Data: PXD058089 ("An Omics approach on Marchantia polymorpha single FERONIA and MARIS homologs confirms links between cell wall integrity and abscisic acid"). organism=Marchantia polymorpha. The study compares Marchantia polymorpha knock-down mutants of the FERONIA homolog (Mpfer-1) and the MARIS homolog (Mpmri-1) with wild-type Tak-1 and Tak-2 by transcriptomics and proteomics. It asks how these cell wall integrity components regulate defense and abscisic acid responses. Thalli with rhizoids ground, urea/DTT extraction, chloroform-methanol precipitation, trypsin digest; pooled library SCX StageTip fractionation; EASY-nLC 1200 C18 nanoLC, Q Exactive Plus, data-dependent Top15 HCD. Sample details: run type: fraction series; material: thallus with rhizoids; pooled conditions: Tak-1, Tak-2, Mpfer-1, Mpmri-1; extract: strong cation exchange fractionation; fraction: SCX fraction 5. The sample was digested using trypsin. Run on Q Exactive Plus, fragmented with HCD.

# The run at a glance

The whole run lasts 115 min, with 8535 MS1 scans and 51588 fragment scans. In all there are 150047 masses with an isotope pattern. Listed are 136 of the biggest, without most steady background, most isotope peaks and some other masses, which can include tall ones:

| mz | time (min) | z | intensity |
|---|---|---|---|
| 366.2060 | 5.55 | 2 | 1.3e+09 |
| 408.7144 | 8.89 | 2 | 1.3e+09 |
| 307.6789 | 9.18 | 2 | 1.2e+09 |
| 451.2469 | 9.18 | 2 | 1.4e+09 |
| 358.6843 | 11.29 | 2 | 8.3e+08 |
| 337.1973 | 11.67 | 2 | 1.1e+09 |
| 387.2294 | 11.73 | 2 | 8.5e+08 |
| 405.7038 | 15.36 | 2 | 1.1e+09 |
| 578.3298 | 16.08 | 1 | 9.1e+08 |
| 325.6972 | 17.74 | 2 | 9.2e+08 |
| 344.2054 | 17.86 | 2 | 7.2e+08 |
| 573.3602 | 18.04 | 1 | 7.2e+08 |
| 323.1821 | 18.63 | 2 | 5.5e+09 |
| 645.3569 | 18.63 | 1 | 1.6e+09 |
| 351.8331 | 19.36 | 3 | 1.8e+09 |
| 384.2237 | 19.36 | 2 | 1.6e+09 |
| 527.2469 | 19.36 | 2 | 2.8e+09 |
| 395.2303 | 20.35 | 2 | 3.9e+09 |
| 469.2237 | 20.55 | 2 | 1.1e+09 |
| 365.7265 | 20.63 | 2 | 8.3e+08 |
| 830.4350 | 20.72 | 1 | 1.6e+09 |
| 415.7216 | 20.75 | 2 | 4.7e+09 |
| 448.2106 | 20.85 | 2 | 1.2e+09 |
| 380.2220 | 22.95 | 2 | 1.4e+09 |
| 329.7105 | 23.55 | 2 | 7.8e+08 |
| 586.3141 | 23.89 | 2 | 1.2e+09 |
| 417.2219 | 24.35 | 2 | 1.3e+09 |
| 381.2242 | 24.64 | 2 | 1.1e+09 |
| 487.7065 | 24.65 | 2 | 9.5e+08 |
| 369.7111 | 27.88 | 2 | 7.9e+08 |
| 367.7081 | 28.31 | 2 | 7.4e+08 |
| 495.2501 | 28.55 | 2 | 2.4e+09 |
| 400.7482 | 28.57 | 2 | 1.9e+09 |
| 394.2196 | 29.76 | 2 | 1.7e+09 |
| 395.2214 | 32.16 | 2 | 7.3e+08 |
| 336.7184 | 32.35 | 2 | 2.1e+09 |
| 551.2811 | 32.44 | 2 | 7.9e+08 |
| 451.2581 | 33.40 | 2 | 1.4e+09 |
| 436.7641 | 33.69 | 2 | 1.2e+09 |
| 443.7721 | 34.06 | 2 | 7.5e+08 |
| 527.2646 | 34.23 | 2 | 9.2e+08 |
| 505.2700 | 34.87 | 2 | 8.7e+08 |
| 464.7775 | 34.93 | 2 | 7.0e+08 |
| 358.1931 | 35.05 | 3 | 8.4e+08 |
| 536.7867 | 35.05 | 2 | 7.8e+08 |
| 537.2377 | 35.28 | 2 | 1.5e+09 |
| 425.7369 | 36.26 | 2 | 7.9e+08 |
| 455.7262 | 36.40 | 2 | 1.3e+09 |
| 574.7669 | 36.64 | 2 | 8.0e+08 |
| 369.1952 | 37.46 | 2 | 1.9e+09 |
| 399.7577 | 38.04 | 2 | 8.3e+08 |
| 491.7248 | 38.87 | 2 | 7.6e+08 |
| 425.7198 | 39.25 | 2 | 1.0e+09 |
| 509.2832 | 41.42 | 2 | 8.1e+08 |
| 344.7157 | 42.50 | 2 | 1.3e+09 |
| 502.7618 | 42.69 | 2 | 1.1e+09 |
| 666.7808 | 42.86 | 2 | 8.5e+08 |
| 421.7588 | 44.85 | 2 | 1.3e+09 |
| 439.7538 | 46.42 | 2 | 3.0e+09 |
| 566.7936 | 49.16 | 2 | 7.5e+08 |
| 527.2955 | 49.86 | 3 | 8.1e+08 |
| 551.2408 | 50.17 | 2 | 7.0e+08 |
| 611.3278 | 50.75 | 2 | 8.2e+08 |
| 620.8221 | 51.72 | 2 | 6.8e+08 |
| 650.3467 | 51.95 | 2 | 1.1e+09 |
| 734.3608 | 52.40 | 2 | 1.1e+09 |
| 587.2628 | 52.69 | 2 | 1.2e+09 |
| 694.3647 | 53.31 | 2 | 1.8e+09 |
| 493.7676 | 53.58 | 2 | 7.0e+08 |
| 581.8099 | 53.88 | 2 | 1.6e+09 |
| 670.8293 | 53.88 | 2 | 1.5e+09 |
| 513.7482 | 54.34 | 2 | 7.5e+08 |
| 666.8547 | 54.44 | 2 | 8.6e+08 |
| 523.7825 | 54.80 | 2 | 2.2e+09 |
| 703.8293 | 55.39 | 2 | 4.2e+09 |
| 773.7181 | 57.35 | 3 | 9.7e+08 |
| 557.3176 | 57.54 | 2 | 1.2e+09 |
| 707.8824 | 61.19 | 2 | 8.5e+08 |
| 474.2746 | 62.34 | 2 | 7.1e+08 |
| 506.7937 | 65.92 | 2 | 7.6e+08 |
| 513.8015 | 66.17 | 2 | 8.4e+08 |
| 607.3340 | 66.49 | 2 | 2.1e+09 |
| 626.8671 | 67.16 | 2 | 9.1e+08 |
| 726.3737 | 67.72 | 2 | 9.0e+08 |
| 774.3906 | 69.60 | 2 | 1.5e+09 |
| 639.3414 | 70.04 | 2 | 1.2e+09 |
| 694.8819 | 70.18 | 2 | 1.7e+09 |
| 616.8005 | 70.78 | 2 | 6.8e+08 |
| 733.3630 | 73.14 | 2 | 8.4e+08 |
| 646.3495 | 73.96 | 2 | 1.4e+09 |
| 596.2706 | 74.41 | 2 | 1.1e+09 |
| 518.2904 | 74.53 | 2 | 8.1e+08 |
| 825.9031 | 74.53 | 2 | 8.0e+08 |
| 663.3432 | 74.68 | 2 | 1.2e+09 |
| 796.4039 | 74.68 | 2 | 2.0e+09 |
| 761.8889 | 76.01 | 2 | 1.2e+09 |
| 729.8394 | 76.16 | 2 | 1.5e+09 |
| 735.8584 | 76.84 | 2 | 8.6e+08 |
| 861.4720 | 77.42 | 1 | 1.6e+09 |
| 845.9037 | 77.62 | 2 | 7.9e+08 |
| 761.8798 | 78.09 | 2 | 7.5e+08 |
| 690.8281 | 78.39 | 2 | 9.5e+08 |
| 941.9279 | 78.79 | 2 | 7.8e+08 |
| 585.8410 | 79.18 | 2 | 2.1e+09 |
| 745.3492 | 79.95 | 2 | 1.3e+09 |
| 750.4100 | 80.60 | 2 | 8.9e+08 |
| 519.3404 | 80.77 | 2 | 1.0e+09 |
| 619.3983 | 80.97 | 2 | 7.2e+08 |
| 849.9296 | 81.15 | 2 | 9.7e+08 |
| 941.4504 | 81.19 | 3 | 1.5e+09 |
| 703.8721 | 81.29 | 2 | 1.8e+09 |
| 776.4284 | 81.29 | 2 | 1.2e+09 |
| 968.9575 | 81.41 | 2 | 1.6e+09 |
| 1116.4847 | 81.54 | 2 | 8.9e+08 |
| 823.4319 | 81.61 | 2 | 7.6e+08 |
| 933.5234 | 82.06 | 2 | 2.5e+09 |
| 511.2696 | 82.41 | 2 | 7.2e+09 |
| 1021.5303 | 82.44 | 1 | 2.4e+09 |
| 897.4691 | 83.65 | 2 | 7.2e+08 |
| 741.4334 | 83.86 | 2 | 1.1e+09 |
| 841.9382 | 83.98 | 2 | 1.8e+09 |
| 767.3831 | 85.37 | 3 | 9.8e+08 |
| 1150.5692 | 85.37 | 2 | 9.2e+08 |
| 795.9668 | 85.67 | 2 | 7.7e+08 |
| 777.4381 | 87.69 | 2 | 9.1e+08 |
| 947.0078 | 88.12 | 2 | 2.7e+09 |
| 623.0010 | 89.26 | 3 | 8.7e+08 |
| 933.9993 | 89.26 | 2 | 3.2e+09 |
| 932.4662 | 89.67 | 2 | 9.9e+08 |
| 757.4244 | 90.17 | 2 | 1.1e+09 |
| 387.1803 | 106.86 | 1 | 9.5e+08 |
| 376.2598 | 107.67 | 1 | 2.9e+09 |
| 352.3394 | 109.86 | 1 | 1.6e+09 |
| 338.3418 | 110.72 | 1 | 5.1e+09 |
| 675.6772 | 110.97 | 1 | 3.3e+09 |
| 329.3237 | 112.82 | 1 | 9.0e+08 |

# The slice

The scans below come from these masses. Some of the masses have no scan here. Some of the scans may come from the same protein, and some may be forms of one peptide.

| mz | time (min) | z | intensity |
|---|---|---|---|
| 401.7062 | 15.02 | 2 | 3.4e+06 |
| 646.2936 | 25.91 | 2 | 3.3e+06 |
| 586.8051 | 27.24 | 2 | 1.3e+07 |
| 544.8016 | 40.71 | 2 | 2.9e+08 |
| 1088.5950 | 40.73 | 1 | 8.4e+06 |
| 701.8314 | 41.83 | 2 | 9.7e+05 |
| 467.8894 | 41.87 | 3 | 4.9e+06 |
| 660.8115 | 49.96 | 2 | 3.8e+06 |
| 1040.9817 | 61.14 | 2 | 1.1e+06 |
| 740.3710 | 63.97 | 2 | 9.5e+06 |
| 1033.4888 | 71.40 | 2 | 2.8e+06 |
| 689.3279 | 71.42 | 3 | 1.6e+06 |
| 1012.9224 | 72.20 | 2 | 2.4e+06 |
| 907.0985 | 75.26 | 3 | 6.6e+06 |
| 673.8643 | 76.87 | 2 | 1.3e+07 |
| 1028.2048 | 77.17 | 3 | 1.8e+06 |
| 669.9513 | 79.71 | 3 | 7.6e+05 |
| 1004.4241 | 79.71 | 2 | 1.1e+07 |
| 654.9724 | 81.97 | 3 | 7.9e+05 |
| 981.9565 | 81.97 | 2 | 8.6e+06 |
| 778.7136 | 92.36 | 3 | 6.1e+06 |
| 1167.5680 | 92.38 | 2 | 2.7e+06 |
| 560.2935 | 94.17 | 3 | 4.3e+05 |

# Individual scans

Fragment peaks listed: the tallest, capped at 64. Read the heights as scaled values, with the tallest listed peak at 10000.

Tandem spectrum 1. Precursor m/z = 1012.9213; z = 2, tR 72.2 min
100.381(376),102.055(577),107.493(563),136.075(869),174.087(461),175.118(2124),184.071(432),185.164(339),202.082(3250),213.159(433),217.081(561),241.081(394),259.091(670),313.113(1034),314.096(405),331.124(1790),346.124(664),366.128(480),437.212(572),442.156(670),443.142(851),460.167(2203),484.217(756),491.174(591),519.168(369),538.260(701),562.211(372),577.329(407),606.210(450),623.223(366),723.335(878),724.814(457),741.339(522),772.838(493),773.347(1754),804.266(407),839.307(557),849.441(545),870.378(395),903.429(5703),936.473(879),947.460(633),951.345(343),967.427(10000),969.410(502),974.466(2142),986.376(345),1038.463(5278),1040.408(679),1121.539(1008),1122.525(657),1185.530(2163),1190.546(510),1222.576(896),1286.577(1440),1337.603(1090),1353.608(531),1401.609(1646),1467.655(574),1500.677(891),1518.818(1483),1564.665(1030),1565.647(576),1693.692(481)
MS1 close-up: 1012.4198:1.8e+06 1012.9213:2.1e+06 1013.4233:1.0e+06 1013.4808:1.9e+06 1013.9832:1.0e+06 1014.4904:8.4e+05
What each peak is:
ion	m/z
imm(E)	102.055
imm(Y)	136.075
a2	174.087
y1	175.118
b2-18	184.071
b2	202.082
int(SE)	217.081
int(EE-18)	241.081
int(EE)	259.091
b3-18	313.113
b3-17	314.096
b3	331.124
int(SEE)	346.124
y3	437.212
b4-18	442.156
b4-17	443.142
b4	460.167
y9^2+	484.217
y4	538.260
b5-17	606.210
b5	623.223
y7	723.335
b7	839.307
y8	870.378
y9-64	903.429
y9	967.427
y10-64	974.466
b8	986.376
y10	1038.463
y11-64	1121.539
y11	1185.530
y12-64	1222.576
y12	1286.577
y13-64	1337.603
y13	1401.609
y14-64	1500.677
y14	1564.665
y15	1693.692
Top hit: NSEEYDTFAPM[Oxidation]GGATFDR isolated at M+1
Estimated probability: 0.99
Not ruled out: n/a

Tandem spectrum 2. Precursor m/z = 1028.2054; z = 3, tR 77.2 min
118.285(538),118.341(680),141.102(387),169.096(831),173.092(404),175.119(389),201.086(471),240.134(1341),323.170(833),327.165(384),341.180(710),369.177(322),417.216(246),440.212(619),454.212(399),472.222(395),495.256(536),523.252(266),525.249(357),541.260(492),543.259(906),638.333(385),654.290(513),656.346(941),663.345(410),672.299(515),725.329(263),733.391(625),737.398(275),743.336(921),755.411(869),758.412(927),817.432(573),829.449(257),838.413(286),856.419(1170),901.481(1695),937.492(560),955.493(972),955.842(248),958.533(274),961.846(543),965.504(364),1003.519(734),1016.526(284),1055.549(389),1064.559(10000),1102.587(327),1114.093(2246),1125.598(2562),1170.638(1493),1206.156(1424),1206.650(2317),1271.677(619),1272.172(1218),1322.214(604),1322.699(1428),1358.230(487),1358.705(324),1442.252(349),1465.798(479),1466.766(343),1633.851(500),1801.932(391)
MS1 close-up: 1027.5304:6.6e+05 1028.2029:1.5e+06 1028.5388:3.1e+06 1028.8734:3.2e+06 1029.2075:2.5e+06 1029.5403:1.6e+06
What each peak is:
ion	m/z
int(PA-28)	141.102
int(PA)	169.096
a2	173.092
y1	175.119
b2	201.086
int(PAA)	240.134
int(PTGA)	327.165
a4	341.180
b4	369.177
int(TMAL)	417.216
b5	440.212
int(PAATM)	472.222
int(PTGAPA)	495.256
b6-18	523.252
b6	541.260
int(PAATMA)	543.259
b7-18	654.290
b7	672.299
b8-18	725.329
y14^2+	733.391
b8	743.336
y7	758.412
y16^2+	817.432
y8	829.449
b9-18	838.413
b9	856.419
y18^2+	901.481
b10-18	937.492
b10	955.493
y20^2+	965.504
y22-18^2+	1055.549
y22^2+	1064.559
y23^2+	1114.093
y11	1125.598
y24^2+	1170.638
y25^2+	1206.156
y25^2+ M+1	1206.650
y26^2+	1271.677
y26^2+ M+1	1272.172
y27^2+	1322.214
y16	1633.851
y18	1801.932
Top hit: AEPAATMALVPTGAPAPAPKDPQAAPGSQLTR
Estimated probability: 0.99
Not ruled out: n/a

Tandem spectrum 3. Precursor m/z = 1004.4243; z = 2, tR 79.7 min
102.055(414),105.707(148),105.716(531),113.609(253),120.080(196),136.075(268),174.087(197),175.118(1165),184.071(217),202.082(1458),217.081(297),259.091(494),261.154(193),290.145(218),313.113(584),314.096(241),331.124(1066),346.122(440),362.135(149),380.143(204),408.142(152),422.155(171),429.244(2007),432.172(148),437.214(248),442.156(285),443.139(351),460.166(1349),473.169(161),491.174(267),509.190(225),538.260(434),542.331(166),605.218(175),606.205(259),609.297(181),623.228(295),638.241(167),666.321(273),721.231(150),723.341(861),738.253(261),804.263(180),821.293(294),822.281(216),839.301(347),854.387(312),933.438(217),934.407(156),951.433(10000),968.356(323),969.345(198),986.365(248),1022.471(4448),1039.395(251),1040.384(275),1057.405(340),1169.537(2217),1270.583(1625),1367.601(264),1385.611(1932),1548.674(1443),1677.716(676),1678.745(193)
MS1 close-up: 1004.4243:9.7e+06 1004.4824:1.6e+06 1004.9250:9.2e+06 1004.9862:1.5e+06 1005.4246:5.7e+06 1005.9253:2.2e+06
What each peak is:
ion	m/z
imm(E)	102.055
imm(F)	120.080
imm(Y)	136.075
a2	174.087
y1	175.118
b2-18	184.071
b2	202.082
int(SE)	217.081
int(EE)	259.091
y2	290.145
b3-18	313.113
b3-17	314.096
b3	331.124
int(SEE)	346.122
int(YDT-18)	362.135
int(YDT)	380.143
int(EYD)	408.142
int(EEY)	422.155
a4	432.172
y3	437.214
b4-18	442.156
b4-17	443.139
b4	460.166
int(SEEY)	509.190
y4	538.260
b5-18	605.218
b5-17	606.205
y5	609.297
b5	623.228
y6	666.321
b6-17	721.231
y7	723.341
b6	738.253
b7-18	821.293
b7-17	822.281
b7	839.301
y8	854.387
y9-17	934.407
y9	951.433
b8-18	968.356
b8-17	969.345
b8	986.365
y10	1022.471
b9-18	1039.395
b9-17	1040.384
b9	1057.405
y11	1169.537
y12	1270.583
y13-18	1367.601
y13	1385.611
y14	1548.674
y15	1677.716
Top hit: NSEEYDTFAPMGGATFDR
Estimated probability: 0.99
Not ruled out: n/a

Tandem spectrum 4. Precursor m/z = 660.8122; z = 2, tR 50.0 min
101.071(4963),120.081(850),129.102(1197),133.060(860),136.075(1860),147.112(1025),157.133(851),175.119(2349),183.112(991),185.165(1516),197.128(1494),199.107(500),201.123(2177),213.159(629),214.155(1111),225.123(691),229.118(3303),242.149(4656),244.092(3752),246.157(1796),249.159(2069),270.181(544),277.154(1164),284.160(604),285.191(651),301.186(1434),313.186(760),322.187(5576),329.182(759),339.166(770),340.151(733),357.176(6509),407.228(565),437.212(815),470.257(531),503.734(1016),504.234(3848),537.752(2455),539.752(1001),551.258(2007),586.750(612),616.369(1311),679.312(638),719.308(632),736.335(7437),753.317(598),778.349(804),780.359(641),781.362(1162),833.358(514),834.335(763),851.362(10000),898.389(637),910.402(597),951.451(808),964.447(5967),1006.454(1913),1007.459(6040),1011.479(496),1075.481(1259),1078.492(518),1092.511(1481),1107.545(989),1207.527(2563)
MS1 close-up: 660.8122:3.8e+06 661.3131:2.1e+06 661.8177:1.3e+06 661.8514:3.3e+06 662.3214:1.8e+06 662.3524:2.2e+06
What each peak is:
ion	m/z
imm(Q)	101.071
imm(F)	120.081
y1	175.119
a2	201.123
int(QL-28)	214.155
b2	229.118
int(QL)	242.149
int(DQ)	244.092
y2	322.187
a3	329.182
b3-18	339.166
b3-17	340.151
b3	357.176
y3	437.212
b4	470.257
y9-18^2+	537.752
y4	551.258
y5	679.312
y6-17	719.308
y6	736.335
y7-18	833.358
y7-17	834.335
y7	851.362
y8	964.447
y9-17	1075.481
y9	1092.511
y10	1207.527
Top hit: IDQLDGQNDFR
Estimated probability: 0.99
Not ruled out: n/a

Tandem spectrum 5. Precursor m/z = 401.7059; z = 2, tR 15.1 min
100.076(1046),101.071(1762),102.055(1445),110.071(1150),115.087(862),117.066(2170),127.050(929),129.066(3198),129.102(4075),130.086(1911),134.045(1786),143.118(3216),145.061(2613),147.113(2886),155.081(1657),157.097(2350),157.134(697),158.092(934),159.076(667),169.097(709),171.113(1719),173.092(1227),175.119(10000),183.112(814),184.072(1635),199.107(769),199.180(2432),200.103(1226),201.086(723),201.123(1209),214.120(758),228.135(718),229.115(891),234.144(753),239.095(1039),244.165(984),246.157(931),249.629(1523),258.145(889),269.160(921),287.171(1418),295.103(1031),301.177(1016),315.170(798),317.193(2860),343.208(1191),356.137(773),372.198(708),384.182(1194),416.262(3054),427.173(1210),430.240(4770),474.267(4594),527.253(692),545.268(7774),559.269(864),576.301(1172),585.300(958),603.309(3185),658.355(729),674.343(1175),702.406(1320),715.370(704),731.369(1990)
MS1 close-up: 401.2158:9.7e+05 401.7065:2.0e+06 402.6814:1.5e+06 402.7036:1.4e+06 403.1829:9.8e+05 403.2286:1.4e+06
What each peak is:
ion	m/z
a2	117.066
b2-18	127.050
b2	145.061
y1-17	158.092
y1	175.119
y2	246.157
b3	258.145
y3	343.208
y4	430.240
y5-18	527.253
y5	545.268
y6	658.355
y7	715.370
Top hit: SGIDSPAR
Estimated probability: 0.99
Not ruled out: n/a

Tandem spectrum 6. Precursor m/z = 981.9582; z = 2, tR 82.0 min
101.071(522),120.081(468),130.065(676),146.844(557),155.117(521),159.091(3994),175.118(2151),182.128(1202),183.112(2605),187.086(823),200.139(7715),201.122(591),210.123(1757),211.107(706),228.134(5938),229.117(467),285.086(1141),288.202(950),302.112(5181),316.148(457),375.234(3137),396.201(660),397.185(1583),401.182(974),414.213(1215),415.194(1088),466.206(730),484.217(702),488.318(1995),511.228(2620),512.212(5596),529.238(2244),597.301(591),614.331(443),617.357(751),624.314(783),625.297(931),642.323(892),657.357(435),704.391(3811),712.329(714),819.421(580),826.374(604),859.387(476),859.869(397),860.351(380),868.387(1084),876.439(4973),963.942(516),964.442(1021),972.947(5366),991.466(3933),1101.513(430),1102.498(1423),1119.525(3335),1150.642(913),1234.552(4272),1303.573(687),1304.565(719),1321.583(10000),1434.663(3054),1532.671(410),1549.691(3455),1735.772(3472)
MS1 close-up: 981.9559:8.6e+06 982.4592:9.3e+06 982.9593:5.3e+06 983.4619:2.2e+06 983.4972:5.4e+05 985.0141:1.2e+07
What each peak is:
ion	m/z
a1	101.071
imm(W)	159.091
y1	175.118
int(LS-18)	183.112
a2	200.139
int(LS)	201.122
b2-18	210.123
b2-17	211.107
b2	228.134
int(DL)	229.117
y2	288.202
int(WD)	302.112
int(DLS)	316.148
y3	375.234
b3-18	396.201
b3-17	397.185
int(VWD)	401.182
b3	414.213
int(WDL)	415.194
y4	488.318
b4-18	511.228
b4-17	512.212
b4	529.238
a5	614.331
y5	617.357
b5-18	624.314
b5-17	625.297
b5	642.323
y6	704.391
b6-17	712.329
y7	819.421
b7-18	826.374
y15-18^2+	859.387
y15-17^2+	859.869
y15^2+	868.387
y8	876.439
precursor-18^2+	972.947
y9	991.466
y10-18	1101.513
y10-17	1102.498
y10	1119.525
y11	1234.552
y12-18	1303.573
y12-17	1304.565
y12	1321.583
y13	1434.663
y14-17	1532.671
y14	1549.691
y15	1735.772
Top hit: QVWDLSDQDGDSELSLR
Estimated probability: 0.99
Not ruled out: n/a

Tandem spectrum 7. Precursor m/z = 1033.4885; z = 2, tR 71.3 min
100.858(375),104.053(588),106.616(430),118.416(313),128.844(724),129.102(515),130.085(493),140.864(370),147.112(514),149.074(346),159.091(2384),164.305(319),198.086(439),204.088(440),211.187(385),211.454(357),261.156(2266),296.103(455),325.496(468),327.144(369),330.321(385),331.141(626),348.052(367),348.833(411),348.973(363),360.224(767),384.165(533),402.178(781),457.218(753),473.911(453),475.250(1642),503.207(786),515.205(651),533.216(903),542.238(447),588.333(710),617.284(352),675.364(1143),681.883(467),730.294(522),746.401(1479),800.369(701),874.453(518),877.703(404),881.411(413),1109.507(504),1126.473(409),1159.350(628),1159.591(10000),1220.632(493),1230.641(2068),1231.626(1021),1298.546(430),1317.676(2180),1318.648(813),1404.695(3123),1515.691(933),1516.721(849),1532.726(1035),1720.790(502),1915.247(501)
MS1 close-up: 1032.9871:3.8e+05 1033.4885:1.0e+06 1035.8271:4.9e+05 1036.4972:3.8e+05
What each peak is:
ion	m/z
imm(M)	104.053
y1-18	129.102
y1-17	130.085
y1	147.112
imm(W)	159.091
y3	261.156
b3-18	327.144
int(SWG)	331.141
y4	360.224
b4-18	384.165
b4	402.178
y5	475.250
int(WGMQ)	503.207
b5-18	515.205
b5	533.216
y6	588.333
y7	675.364
b7-18	730.294
y8	746.401
y9	874.453
y12	1159.591
y13	1230.641
y14	1317.676
y15	1404.695
y16	1532.726
y18	1720.790
Top hit: ASWGMQSSAPSTQASLDVGGK isolated at M+1
Estimated probability: 0.99
Not ruled out: n/a

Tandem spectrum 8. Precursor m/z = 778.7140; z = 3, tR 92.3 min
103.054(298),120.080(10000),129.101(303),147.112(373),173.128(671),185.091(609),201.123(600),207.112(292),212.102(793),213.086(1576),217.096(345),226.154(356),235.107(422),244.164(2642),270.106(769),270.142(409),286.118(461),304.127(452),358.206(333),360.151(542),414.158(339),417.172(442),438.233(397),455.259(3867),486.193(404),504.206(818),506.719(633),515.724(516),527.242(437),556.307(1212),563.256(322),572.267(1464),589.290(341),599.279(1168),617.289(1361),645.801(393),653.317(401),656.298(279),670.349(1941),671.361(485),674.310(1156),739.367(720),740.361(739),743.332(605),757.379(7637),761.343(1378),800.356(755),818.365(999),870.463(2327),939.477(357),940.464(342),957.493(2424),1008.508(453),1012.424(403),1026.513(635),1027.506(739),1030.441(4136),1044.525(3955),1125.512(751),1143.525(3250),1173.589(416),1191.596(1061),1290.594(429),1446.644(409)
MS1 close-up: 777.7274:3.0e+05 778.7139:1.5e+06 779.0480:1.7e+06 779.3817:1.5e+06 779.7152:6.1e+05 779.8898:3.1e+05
What each peak is:
ion	m/z
imm(F)	120.080
y1-18	129.101
y1	147.112
int(SL-28)	173.128
a2	185.091
int(SL)	201.123
int(FS-28)	207.112
int(PN)	212.102
b2	213.086
int(FS-18)	217.096
y2-18	226.154
int(FS)	235.107
y2	244.164
int(GPD)	270.106
y5-17^2+	270.142
y3	358.206
b3	360.151
b4	417.172
y4-17	438.233
y4	455.259
b5-18	486.193
b5	504.206
y5	556.307
b6-18	599.279
b6	617.289
y6-17	653.317
b7-18	656.298
y6	670.349
b7	674.310
y7-18	739.367
b8-18	743.332
y7	757.379
b8	761.343
b9-18	800.356
b9	818.365
y8	870.463
y9-18	939.477
y9-17	940.464
y9	957.493
b11-18	1012.424
y10-18	1026.513
y10-17	1027.506
b11	1030.441
y10	1044.525
b12-18	1125.512
b12	1143.525
y11-18	1173.589
y11	1191.596
b13	1290.594
b15-18	1446.644
Top hit: DPFGSLGSGPDLFSSLSNTPNPK
Estimated probability: 0.95
Not ruled out: n/a

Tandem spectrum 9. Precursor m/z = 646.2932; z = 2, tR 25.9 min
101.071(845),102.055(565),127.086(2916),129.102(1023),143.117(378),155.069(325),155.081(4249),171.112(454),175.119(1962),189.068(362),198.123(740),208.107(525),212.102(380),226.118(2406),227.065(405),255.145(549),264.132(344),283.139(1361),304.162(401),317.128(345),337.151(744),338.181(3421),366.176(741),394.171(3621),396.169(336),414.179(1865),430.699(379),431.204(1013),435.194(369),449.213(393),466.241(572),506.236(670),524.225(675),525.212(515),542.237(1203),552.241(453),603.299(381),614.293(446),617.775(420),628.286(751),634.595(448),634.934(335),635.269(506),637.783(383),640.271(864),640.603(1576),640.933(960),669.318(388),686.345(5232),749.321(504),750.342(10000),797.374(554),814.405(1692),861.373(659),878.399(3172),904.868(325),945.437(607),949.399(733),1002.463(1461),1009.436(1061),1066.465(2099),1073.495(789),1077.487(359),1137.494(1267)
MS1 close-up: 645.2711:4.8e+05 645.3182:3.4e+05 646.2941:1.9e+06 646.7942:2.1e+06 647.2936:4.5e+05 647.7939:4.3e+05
What each peak is:
ion	m/z
imm(Q)	101.071
imm(E)	102.055
a2	127.086
b2	155.081
y1	175.119
int(GM)	189.068
a3	198.123
b3-18	208.107
b3	226.118
a4	255.145
b4	283.139
y2	304.162
int(GMQ)	317.128
b5-18	396.169
b5	414.179
y7-18^2+	430.699
b6-18	524.225
b6-17	525.212
b6	542.237
y4	552.241
precursor-64^2+	614.293
y11^2+	617.775
precursor-17^2+	637.783
y6-64	686.345
y6	750.342
y7-64	814.405
y7-17	861.373
y7	878.399
y8-64	945.437
y9-64	1002.463
y8	1009.436
y9	1066.465
y10-64	1073.495
y10	1137.494
Top hit: GPAGMQPTTM[Oxidation]ER
Estimated probability: 0.99
Not ruled out: n/a

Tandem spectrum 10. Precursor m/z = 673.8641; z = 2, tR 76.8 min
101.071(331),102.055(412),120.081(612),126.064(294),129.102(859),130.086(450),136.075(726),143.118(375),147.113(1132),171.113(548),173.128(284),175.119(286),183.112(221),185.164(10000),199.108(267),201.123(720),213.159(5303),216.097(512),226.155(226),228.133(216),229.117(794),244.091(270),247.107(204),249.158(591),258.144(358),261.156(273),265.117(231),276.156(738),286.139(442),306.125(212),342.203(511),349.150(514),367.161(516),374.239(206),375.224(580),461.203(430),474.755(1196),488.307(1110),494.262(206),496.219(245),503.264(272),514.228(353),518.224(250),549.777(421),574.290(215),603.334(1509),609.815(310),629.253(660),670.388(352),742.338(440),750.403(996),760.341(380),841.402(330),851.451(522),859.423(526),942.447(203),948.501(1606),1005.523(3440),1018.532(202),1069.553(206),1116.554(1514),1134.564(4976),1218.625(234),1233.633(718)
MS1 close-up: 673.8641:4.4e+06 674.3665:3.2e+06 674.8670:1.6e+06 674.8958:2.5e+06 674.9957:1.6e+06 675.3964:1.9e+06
What each peak is:
ion	m/z
imm(E)	102.055
imm(F)	120.081
y1-18	129.102
y1-17	130.086
y1	147.113
int(PT-28)	171.113
a2	185.164
int(PT)	199.108
int(VE-28)	201.123
b2	213.159
int(VE)	229.117
y2-18	258.144
y2	276.156
int(VEG)	286.139
b3	342.203
y3	375.224
int(PTFD)	461.203
y8^2+	474.755
y4	488.307
y9-18^2+	494.262
y9^2+	503.264
int(PTFDL)	574.290
y5	603.334
y6	750.403
b8-18	841.402
y7	851.451
b8	859.423
y8	948.501
y9	1005.523
y10-18	1116.554
y10	1134.564
y11	1233.633
Top hit: IVEGPTFDLVEK
Estimated probability: 0.99
Not ruled out: n/a

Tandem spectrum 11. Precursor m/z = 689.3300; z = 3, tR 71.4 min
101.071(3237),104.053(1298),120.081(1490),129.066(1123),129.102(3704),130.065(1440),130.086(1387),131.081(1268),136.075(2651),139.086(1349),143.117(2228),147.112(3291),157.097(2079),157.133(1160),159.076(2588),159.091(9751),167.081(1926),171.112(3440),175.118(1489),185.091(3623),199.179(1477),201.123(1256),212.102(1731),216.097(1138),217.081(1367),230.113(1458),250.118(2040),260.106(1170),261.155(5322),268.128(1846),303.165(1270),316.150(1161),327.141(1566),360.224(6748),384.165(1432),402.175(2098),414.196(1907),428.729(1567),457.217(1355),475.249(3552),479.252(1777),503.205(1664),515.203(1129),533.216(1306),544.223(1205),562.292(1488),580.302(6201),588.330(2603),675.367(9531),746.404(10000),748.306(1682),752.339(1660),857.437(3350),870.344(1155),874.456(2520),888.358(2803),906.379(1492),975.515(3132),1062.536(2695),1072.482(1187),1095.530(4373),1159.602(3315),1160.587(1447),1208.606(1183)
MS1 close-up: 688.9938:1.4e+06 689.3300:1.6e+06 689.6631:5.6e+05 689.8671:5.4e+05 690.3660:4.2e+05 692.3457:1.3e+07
What each peak is:
ion	m/z
imm(Q)	101.071
imm(M)	104.053
y1-18	129.102
y1-17	130.086
y3^2+	131.081
y1	147.112
int(VG)	157.097
b2	159.076
imm(W)	159.091
int(PS-18)	167.081
int(PS)	185.091
int(SL)	201.123
int(TQ-18)	212.102
int(QS)	216.097
int(TQ)	230.113
int(MQ)	260.106
y3	261.155
int(SLD)	316.150
b3-18	327.141
y4	360.224
b4-18	384.165
b4	402.175
int(PSTQ)	414.196
y9-18^2+	428.729
y5	475.249
y10-18^2+	479.252
int(WGMQ)	503.205
b5-18	515.203
b5	533.216
y12^2+	580.302
y6	588.330
y7	675.367
y8	746.404
b7	748.306
y9-17	857.437
y9	874.456
b9-18	888.358
b9	906.379
y10	975.515
y11	1062.536
y12	1159.602
Top hit: ASWGMQSSAPSTQASLDVGGK isolated at M+1
Estimated probability: 0.99
Not ruled out: n/a

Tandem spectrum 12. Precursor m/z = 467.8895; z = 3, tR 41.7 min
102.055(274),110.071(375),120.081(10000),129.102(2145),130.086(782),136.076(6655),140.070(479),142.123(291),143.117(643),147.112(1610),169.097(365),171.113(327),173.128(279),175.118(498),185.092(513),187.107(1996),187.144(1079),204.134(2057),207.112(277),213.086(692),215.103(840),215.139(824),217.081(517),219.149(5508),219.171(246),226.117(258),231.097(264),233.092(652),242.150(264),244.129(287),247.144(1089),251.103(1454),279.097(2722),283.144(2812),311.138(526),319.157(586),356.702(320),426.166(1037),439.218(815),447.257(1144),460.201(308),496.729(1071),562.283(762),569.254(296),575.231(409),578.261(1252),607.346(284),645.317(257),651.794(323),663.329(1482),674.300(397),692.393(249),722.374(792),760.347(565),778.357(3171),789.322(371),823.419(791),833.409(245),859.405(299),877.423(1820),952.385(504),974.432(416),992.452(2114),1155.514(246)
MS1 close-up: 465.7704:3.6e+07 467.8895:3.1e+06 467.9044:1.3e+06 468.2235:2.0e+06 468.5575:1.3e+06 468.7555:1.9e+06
What each peak is:
ion	m/z
imm(F)	120.081
y1-18	129.102
y1-17	130.086
imm(Y)	136.076
y1	147.112
y2-17	187.107
y2	204.134
int(DV)	215.103
int(DT)	217.081
a2	219.149
int(DK)	244.129
b2	247.144
int(YD-28)	251.103
int(YD)	279.097
int(FY-28)	283.144
int(FY)	311.138
y3	319.157
int(FYD)	426.166
y8^2+	439.218
y4	447.257
int(DTDK)	460.201
y9^2+	496.729
y5	562.283
y10-18^2+	569.254
y10^2+	578.261
y6-18	645.317
y11^2+	651.794
y6	663.329
y7-18	760.347
y7	778.357
y8	877.423
y9-18	974.432
y9	992.452
y10	1155.514
Top hit: VFYDVDTDKDGK
Estimated probability: 0.99
Not ruled out: n/a

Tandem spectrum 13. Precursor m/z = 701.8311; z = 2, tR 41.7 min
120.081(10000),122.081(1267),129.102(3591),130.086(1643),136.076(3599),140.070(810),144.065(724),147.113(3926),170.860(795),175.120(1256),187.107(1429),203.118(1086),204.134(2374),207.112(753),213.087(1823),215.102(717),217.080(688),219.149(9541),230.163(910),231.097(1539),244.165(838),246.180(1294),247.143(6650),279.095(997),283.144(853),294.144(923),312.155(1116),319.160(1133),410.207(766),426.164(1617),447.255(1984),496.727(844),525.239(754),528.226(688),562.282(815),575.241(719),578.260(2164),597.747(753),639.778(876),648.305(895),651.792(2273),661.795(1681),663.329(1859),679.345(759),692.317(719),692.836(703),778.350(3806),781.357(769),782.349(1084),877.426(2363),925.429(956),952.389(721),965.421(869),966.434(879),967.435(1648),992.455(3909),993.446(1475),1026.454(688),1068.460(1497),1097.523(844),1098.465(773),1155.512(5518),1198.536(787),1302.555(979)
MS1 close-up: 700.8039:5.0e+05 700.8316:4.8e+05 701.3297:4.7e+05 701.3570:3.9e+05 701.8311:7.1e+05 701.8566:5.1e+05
What each peak is:
ion	m/z
imm(F)	120.081
y1-18	129.102
y1-17	130.086
imm(Y)	136.076
y1	147.113
y2-17	187.107
y2	204.134
int(DV)	215.102
int(DT)	217.080
a2	219.149
b2	247.143
int(YD)	279.095
y3	319.160
b3	410.207
int(FYD)	426.164
y4	447.255
y9^2+	496.727
b4	525.239
y5	562.282
y10^2+	578.260
y11^2+	651.792
y6	663.329
precursor-18^2+	692.317
y7	778.350
y8	877.426
y9	992.455
y10	1155.512
b10	1198.536
Top hit: VFYDVDTDKDGK isolated at M+1
Estimated probability: 0.99
Not ruled out: n/a

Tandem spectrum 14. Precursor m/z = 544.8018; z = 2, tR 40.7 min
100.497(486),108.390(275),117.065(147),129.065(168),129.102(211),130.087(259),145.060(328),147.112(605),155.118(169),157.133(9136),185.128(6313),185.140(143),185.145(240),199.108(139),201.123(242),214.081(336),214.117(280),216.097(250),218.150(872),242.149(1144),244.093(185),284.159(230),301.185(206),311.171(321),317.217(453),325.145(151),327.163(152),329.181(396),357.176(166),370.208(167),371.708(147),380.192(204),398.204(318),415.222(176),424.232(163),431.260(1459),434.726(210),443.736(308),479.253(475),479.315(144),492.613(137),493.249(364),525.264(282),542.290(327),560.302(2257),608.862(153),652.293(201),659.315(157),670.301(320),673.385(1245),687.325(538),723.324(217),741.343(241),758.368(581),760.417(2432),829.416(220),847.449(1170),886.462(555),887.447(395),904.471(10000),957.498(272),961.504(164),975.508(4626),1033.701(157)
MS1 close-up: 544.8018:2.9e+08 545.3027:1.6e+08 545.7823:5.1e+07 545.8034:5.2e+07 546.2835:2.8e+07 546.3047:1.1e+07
What each peak is:
ion	m/z
int(GS-28)	117.065
int(AG)	129.065
y1-18	129.102
y1-17	130.087
int(GS)	145.060
y1	147.112
a2	157.133
b2	185.128
b3	242.149
y9-18^2+	415.222
y9^2+	424.232
y10-18^2+	443.736
y11-18^2+	479.253
b7	542.290
y9	847.449
y10-18	886.462
y10-17	887.447
y10	904.471
y11-18	957.498
y11	975.508
Top hit: LAGGGSVGTELK
Estimated probability: 0.85
Not ruled out: other [0.15]

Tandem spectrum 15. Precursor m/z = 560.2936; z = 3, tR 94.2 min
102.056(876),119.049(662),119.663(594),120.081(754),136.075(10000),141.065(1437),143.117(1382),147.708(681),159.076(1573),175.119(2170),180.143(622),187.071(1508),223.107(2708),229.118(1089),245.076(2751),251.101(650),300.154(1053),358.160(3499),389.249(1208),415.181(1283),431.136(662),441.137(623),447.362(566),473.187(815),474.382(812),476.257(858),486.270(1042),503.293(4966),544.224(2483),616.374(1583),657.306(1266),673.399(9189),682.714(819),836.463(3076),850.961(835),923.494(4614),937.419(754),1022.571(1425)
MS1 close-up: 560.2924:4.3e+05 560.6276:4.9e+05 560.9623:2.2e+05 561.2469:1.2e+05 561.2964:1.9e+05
What each peak is:
ion	m/z
imm(E)	102.056
imm(Y)	136.075
a2	159.076
y1	175.119
b2	187.071
int(SY-28)	223.107
int(DI)	229.118
int(DE)	245.076
int(SY)	251.101
b3	300.154
int(IDE)	358.160
y3	389.249
b4	415.181
int(DIDE)	473.187
y4-17	486.270
y4	503.293
b5	544.224
y5	616.374
b6	657.306
y6	673.399
y7	836.463
y8	923.494
y9	1022.571
Top hit: ADIDEIVSYGLNTIR
Estimated probability: 0.99
Not ruled out: n/a

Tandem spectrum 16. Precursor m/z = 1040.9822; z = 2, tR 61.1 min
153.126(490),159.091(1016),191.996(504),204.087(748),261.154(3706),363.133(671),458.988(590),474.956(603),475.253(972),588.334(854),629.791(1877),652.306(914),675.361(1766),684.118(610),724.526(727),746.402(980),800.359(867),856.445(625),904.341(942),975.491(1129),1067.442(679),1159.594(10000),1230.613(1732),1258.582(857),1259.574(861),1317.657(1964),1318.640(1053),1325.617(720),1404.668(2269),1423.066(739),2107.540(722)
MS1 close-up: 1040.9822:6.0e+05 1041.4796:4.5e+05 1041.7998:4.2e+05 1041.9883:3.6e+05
What each peak is:
ion	m/z
imm(W)	159.091
y3	261.154
int(M[Oxidation]QS)	363.133
y5	475.253
y6	588.334
y7	675.361
y8	746.402
y9-18	856.445
y12	1159.594
y13	1230.613
y14	1317.657
Top hit: ASWGM[Oxidation]QSSAPSTQASLDVGGK
Estimated probability: 0.90
Not ruled out: n/a

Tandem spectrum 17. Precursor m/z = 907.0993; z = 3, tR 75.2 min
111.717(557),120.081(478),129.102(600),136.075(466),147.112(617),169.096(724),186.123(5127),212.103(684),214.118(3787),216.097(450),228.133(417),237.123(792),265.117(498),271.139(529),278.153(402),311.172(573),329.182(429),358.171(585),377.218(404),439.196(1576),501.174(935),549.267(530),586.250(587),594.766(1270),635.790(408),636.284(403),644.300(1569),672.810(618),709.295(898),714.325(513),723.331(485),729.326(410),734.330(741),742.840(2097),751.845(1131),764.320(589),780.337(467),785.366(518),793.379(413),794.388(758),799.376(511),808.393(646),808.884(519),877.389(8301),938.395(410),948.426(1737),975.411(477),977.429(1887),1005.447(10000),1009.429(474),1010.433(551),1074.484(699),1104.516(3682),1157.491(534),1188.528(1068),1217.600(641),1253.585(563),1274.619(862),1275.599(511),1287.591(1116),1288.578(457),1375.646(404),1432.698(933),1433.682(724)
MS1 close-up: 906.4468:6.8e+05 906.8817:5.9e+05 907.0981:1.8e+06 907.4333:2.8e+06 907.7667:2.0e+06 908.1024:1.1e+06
What each peak is:
ion	m/z
imm(F)	120.081
y1-18	129.102
y1	147.112
int(AP)	169.096
a2	186.123
int(PN)	212.103
b2	214.118
int(GTG)	216.097
int(VGA)	228.133
b3	271.139
y2	278.153
int(PNV)	311.172
int(GTGL)	329.182
b4	358.171
y3	377.218
y8^2+	439.196
int(PAC[Carbamidomethyl]GD)	501.174
y5	549.267
b11-17^2+	586.250
b11^2+	594.766
b12-17^2+	635.790
b12^2+	644.300
b13^2+	672.810
y6	709.295
b14-18^2+	714.325
b14^2+	723.331
b15-18^2+	742.840
b15^2+	751.845
y7	780.337
b16-18^2+	799.376
b16^2+	808.393
y8	877.389
y9	948.426
b9	977.429
y10	1005.447
b10	1074.484
y11	1104.516
b11	1188.528
y12	1217.600
y25^2+	1253.585
y13	1274.619
b12	1287.591
y15	1432.698
Top hit: NVGSFDKNDPNVGTGLVGAPAC[Carbamidomethyl]GDVMK
Estimated probability: 0.99
Not ruled out: n/a

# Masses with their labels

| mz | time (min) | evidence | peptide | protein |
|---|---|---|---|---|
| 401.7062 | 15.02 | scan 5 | SGIDSPAR | Uncharacterized protein (A0A176VWI1) |
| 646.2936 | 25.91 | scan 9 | GPAGMQPTTM[Oxidation]ER | Uncharacterized protein (A0A176VWI1) |
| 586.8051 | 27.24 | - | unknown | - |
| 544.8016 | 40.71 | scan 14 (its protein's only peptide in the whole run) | LAGGGSVGTELK | RING-type domain-containing protein (A0AAF6BBV7) (rests on one peptide) |
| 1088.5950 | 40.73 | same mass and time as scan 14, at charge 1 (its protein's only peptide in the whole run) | LAGGGSVGTELK | RING-type domain-containing protein (A0AAF6BBV7) (rests on one peptide) |
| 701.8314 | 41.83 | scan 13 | VFYDVDTDKDGK isolated at M+1 | Uncharacterized protein (A0A176VWI1) |
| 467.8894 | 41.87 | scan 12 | VFYDVDTDKDGK | Uncharacterized protein (A0A176VWI1) |
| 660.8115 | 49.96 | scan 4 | IDQLDGQNDFR | glucan 1,3-beta-glucosidase (A0A2R6W1Y7) |
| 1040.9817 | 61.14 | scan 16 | ASWGM[Oxidation]QSSAPSTQASLDVGGK | Uncharacterized protein (A0A176VWI1) |
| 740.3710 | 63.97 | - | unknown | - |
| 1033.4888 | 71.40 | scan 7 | ASWGMQSSAPSTQASLDVGGK isolated at M+1 | Uncharacterized protein (A0A176VWI1) |
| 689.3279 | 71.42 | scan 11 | ASWGMQSSAPSTQASLDVGGK isolated at M+1 | Uncharacterized protein (A0A176VWI1) |
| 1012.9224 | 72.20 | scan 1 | NSEEYDTFAPM[Oxidation]GGATFDR isolated at M+1 | Uncharacterized protein (A0A176VWI1) |
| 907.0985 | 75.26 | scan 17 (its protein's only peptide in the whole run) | NVGSFDKNDPNVGTGLVGAPAC[Carbamidomethyl]GDVMK | Iron-sulfur cluster assembly protein (A0A176W4R6) (rests on one peptide) |
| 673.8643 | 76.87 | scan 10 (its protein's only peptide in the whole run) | IVEGPTFDLVEK | 7,8-dihydroneopterin aldolase (A0A176W8E7) (rests on one peptide) |
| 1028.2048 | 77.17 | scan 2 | AEPAATMALVPTGAPAPAPKDPQAAPGSQLTR | Uncharacterized protein (A0A176VWI1) |
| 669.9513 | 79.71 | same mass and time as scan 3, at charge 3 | NSEEYDTFAPMGGATFDR | Uncharacterized protein (A0A176VWI1) |
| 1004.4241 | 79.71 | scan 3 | NSEEYDTFAPMGGATFDR | Uncharacterized protein (A0A176VWI1) |
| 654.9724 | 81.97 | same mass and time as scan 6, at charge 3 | QVWDLSDQDGDSELSLR | Uncharacterized protein (A0A176VWI1) |
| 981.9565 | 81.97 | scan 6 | QVWDLSDQDGDSELSLR | Uncharacterized protein (A0A176VWI1) |
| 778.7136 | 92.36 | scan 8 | DPFGSLGSGPDLFSSLSNTPNPK | Uncharacterized protein (A0A176VWI1) |
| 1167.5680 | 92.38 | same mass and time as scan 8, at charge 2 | DPFGSLGSGPDLFSSLSNTPNPK | Uncharacterized protein (A0A176VWI1) |
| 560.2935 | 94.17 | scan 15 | ADIDEIVSYGLNTIR | glucan 1,3-beta-glucosidase (A0A2R6W1Y7) |

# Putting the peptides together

- Scans 1, 2, 3, 5, 6, 7, 8, 9, 11, 12, 13 and 16: 8 peptides of Uncharacterized protein (AXG93_48s1110, A0A176VWI1). These scans cover residues 251-273, 333-364, 407-418, 440-456, 537-548, 865-872, 978-998 and 1044-1061 of its 1189 residues.
- Scans 4 and 15: 2 peptides of glucan 1,3-beta-glucosidase (MARPO_0180s0004, A0A2R6W1Y7). These scans cover residues 88-102 and 364-374 of its 403 residues.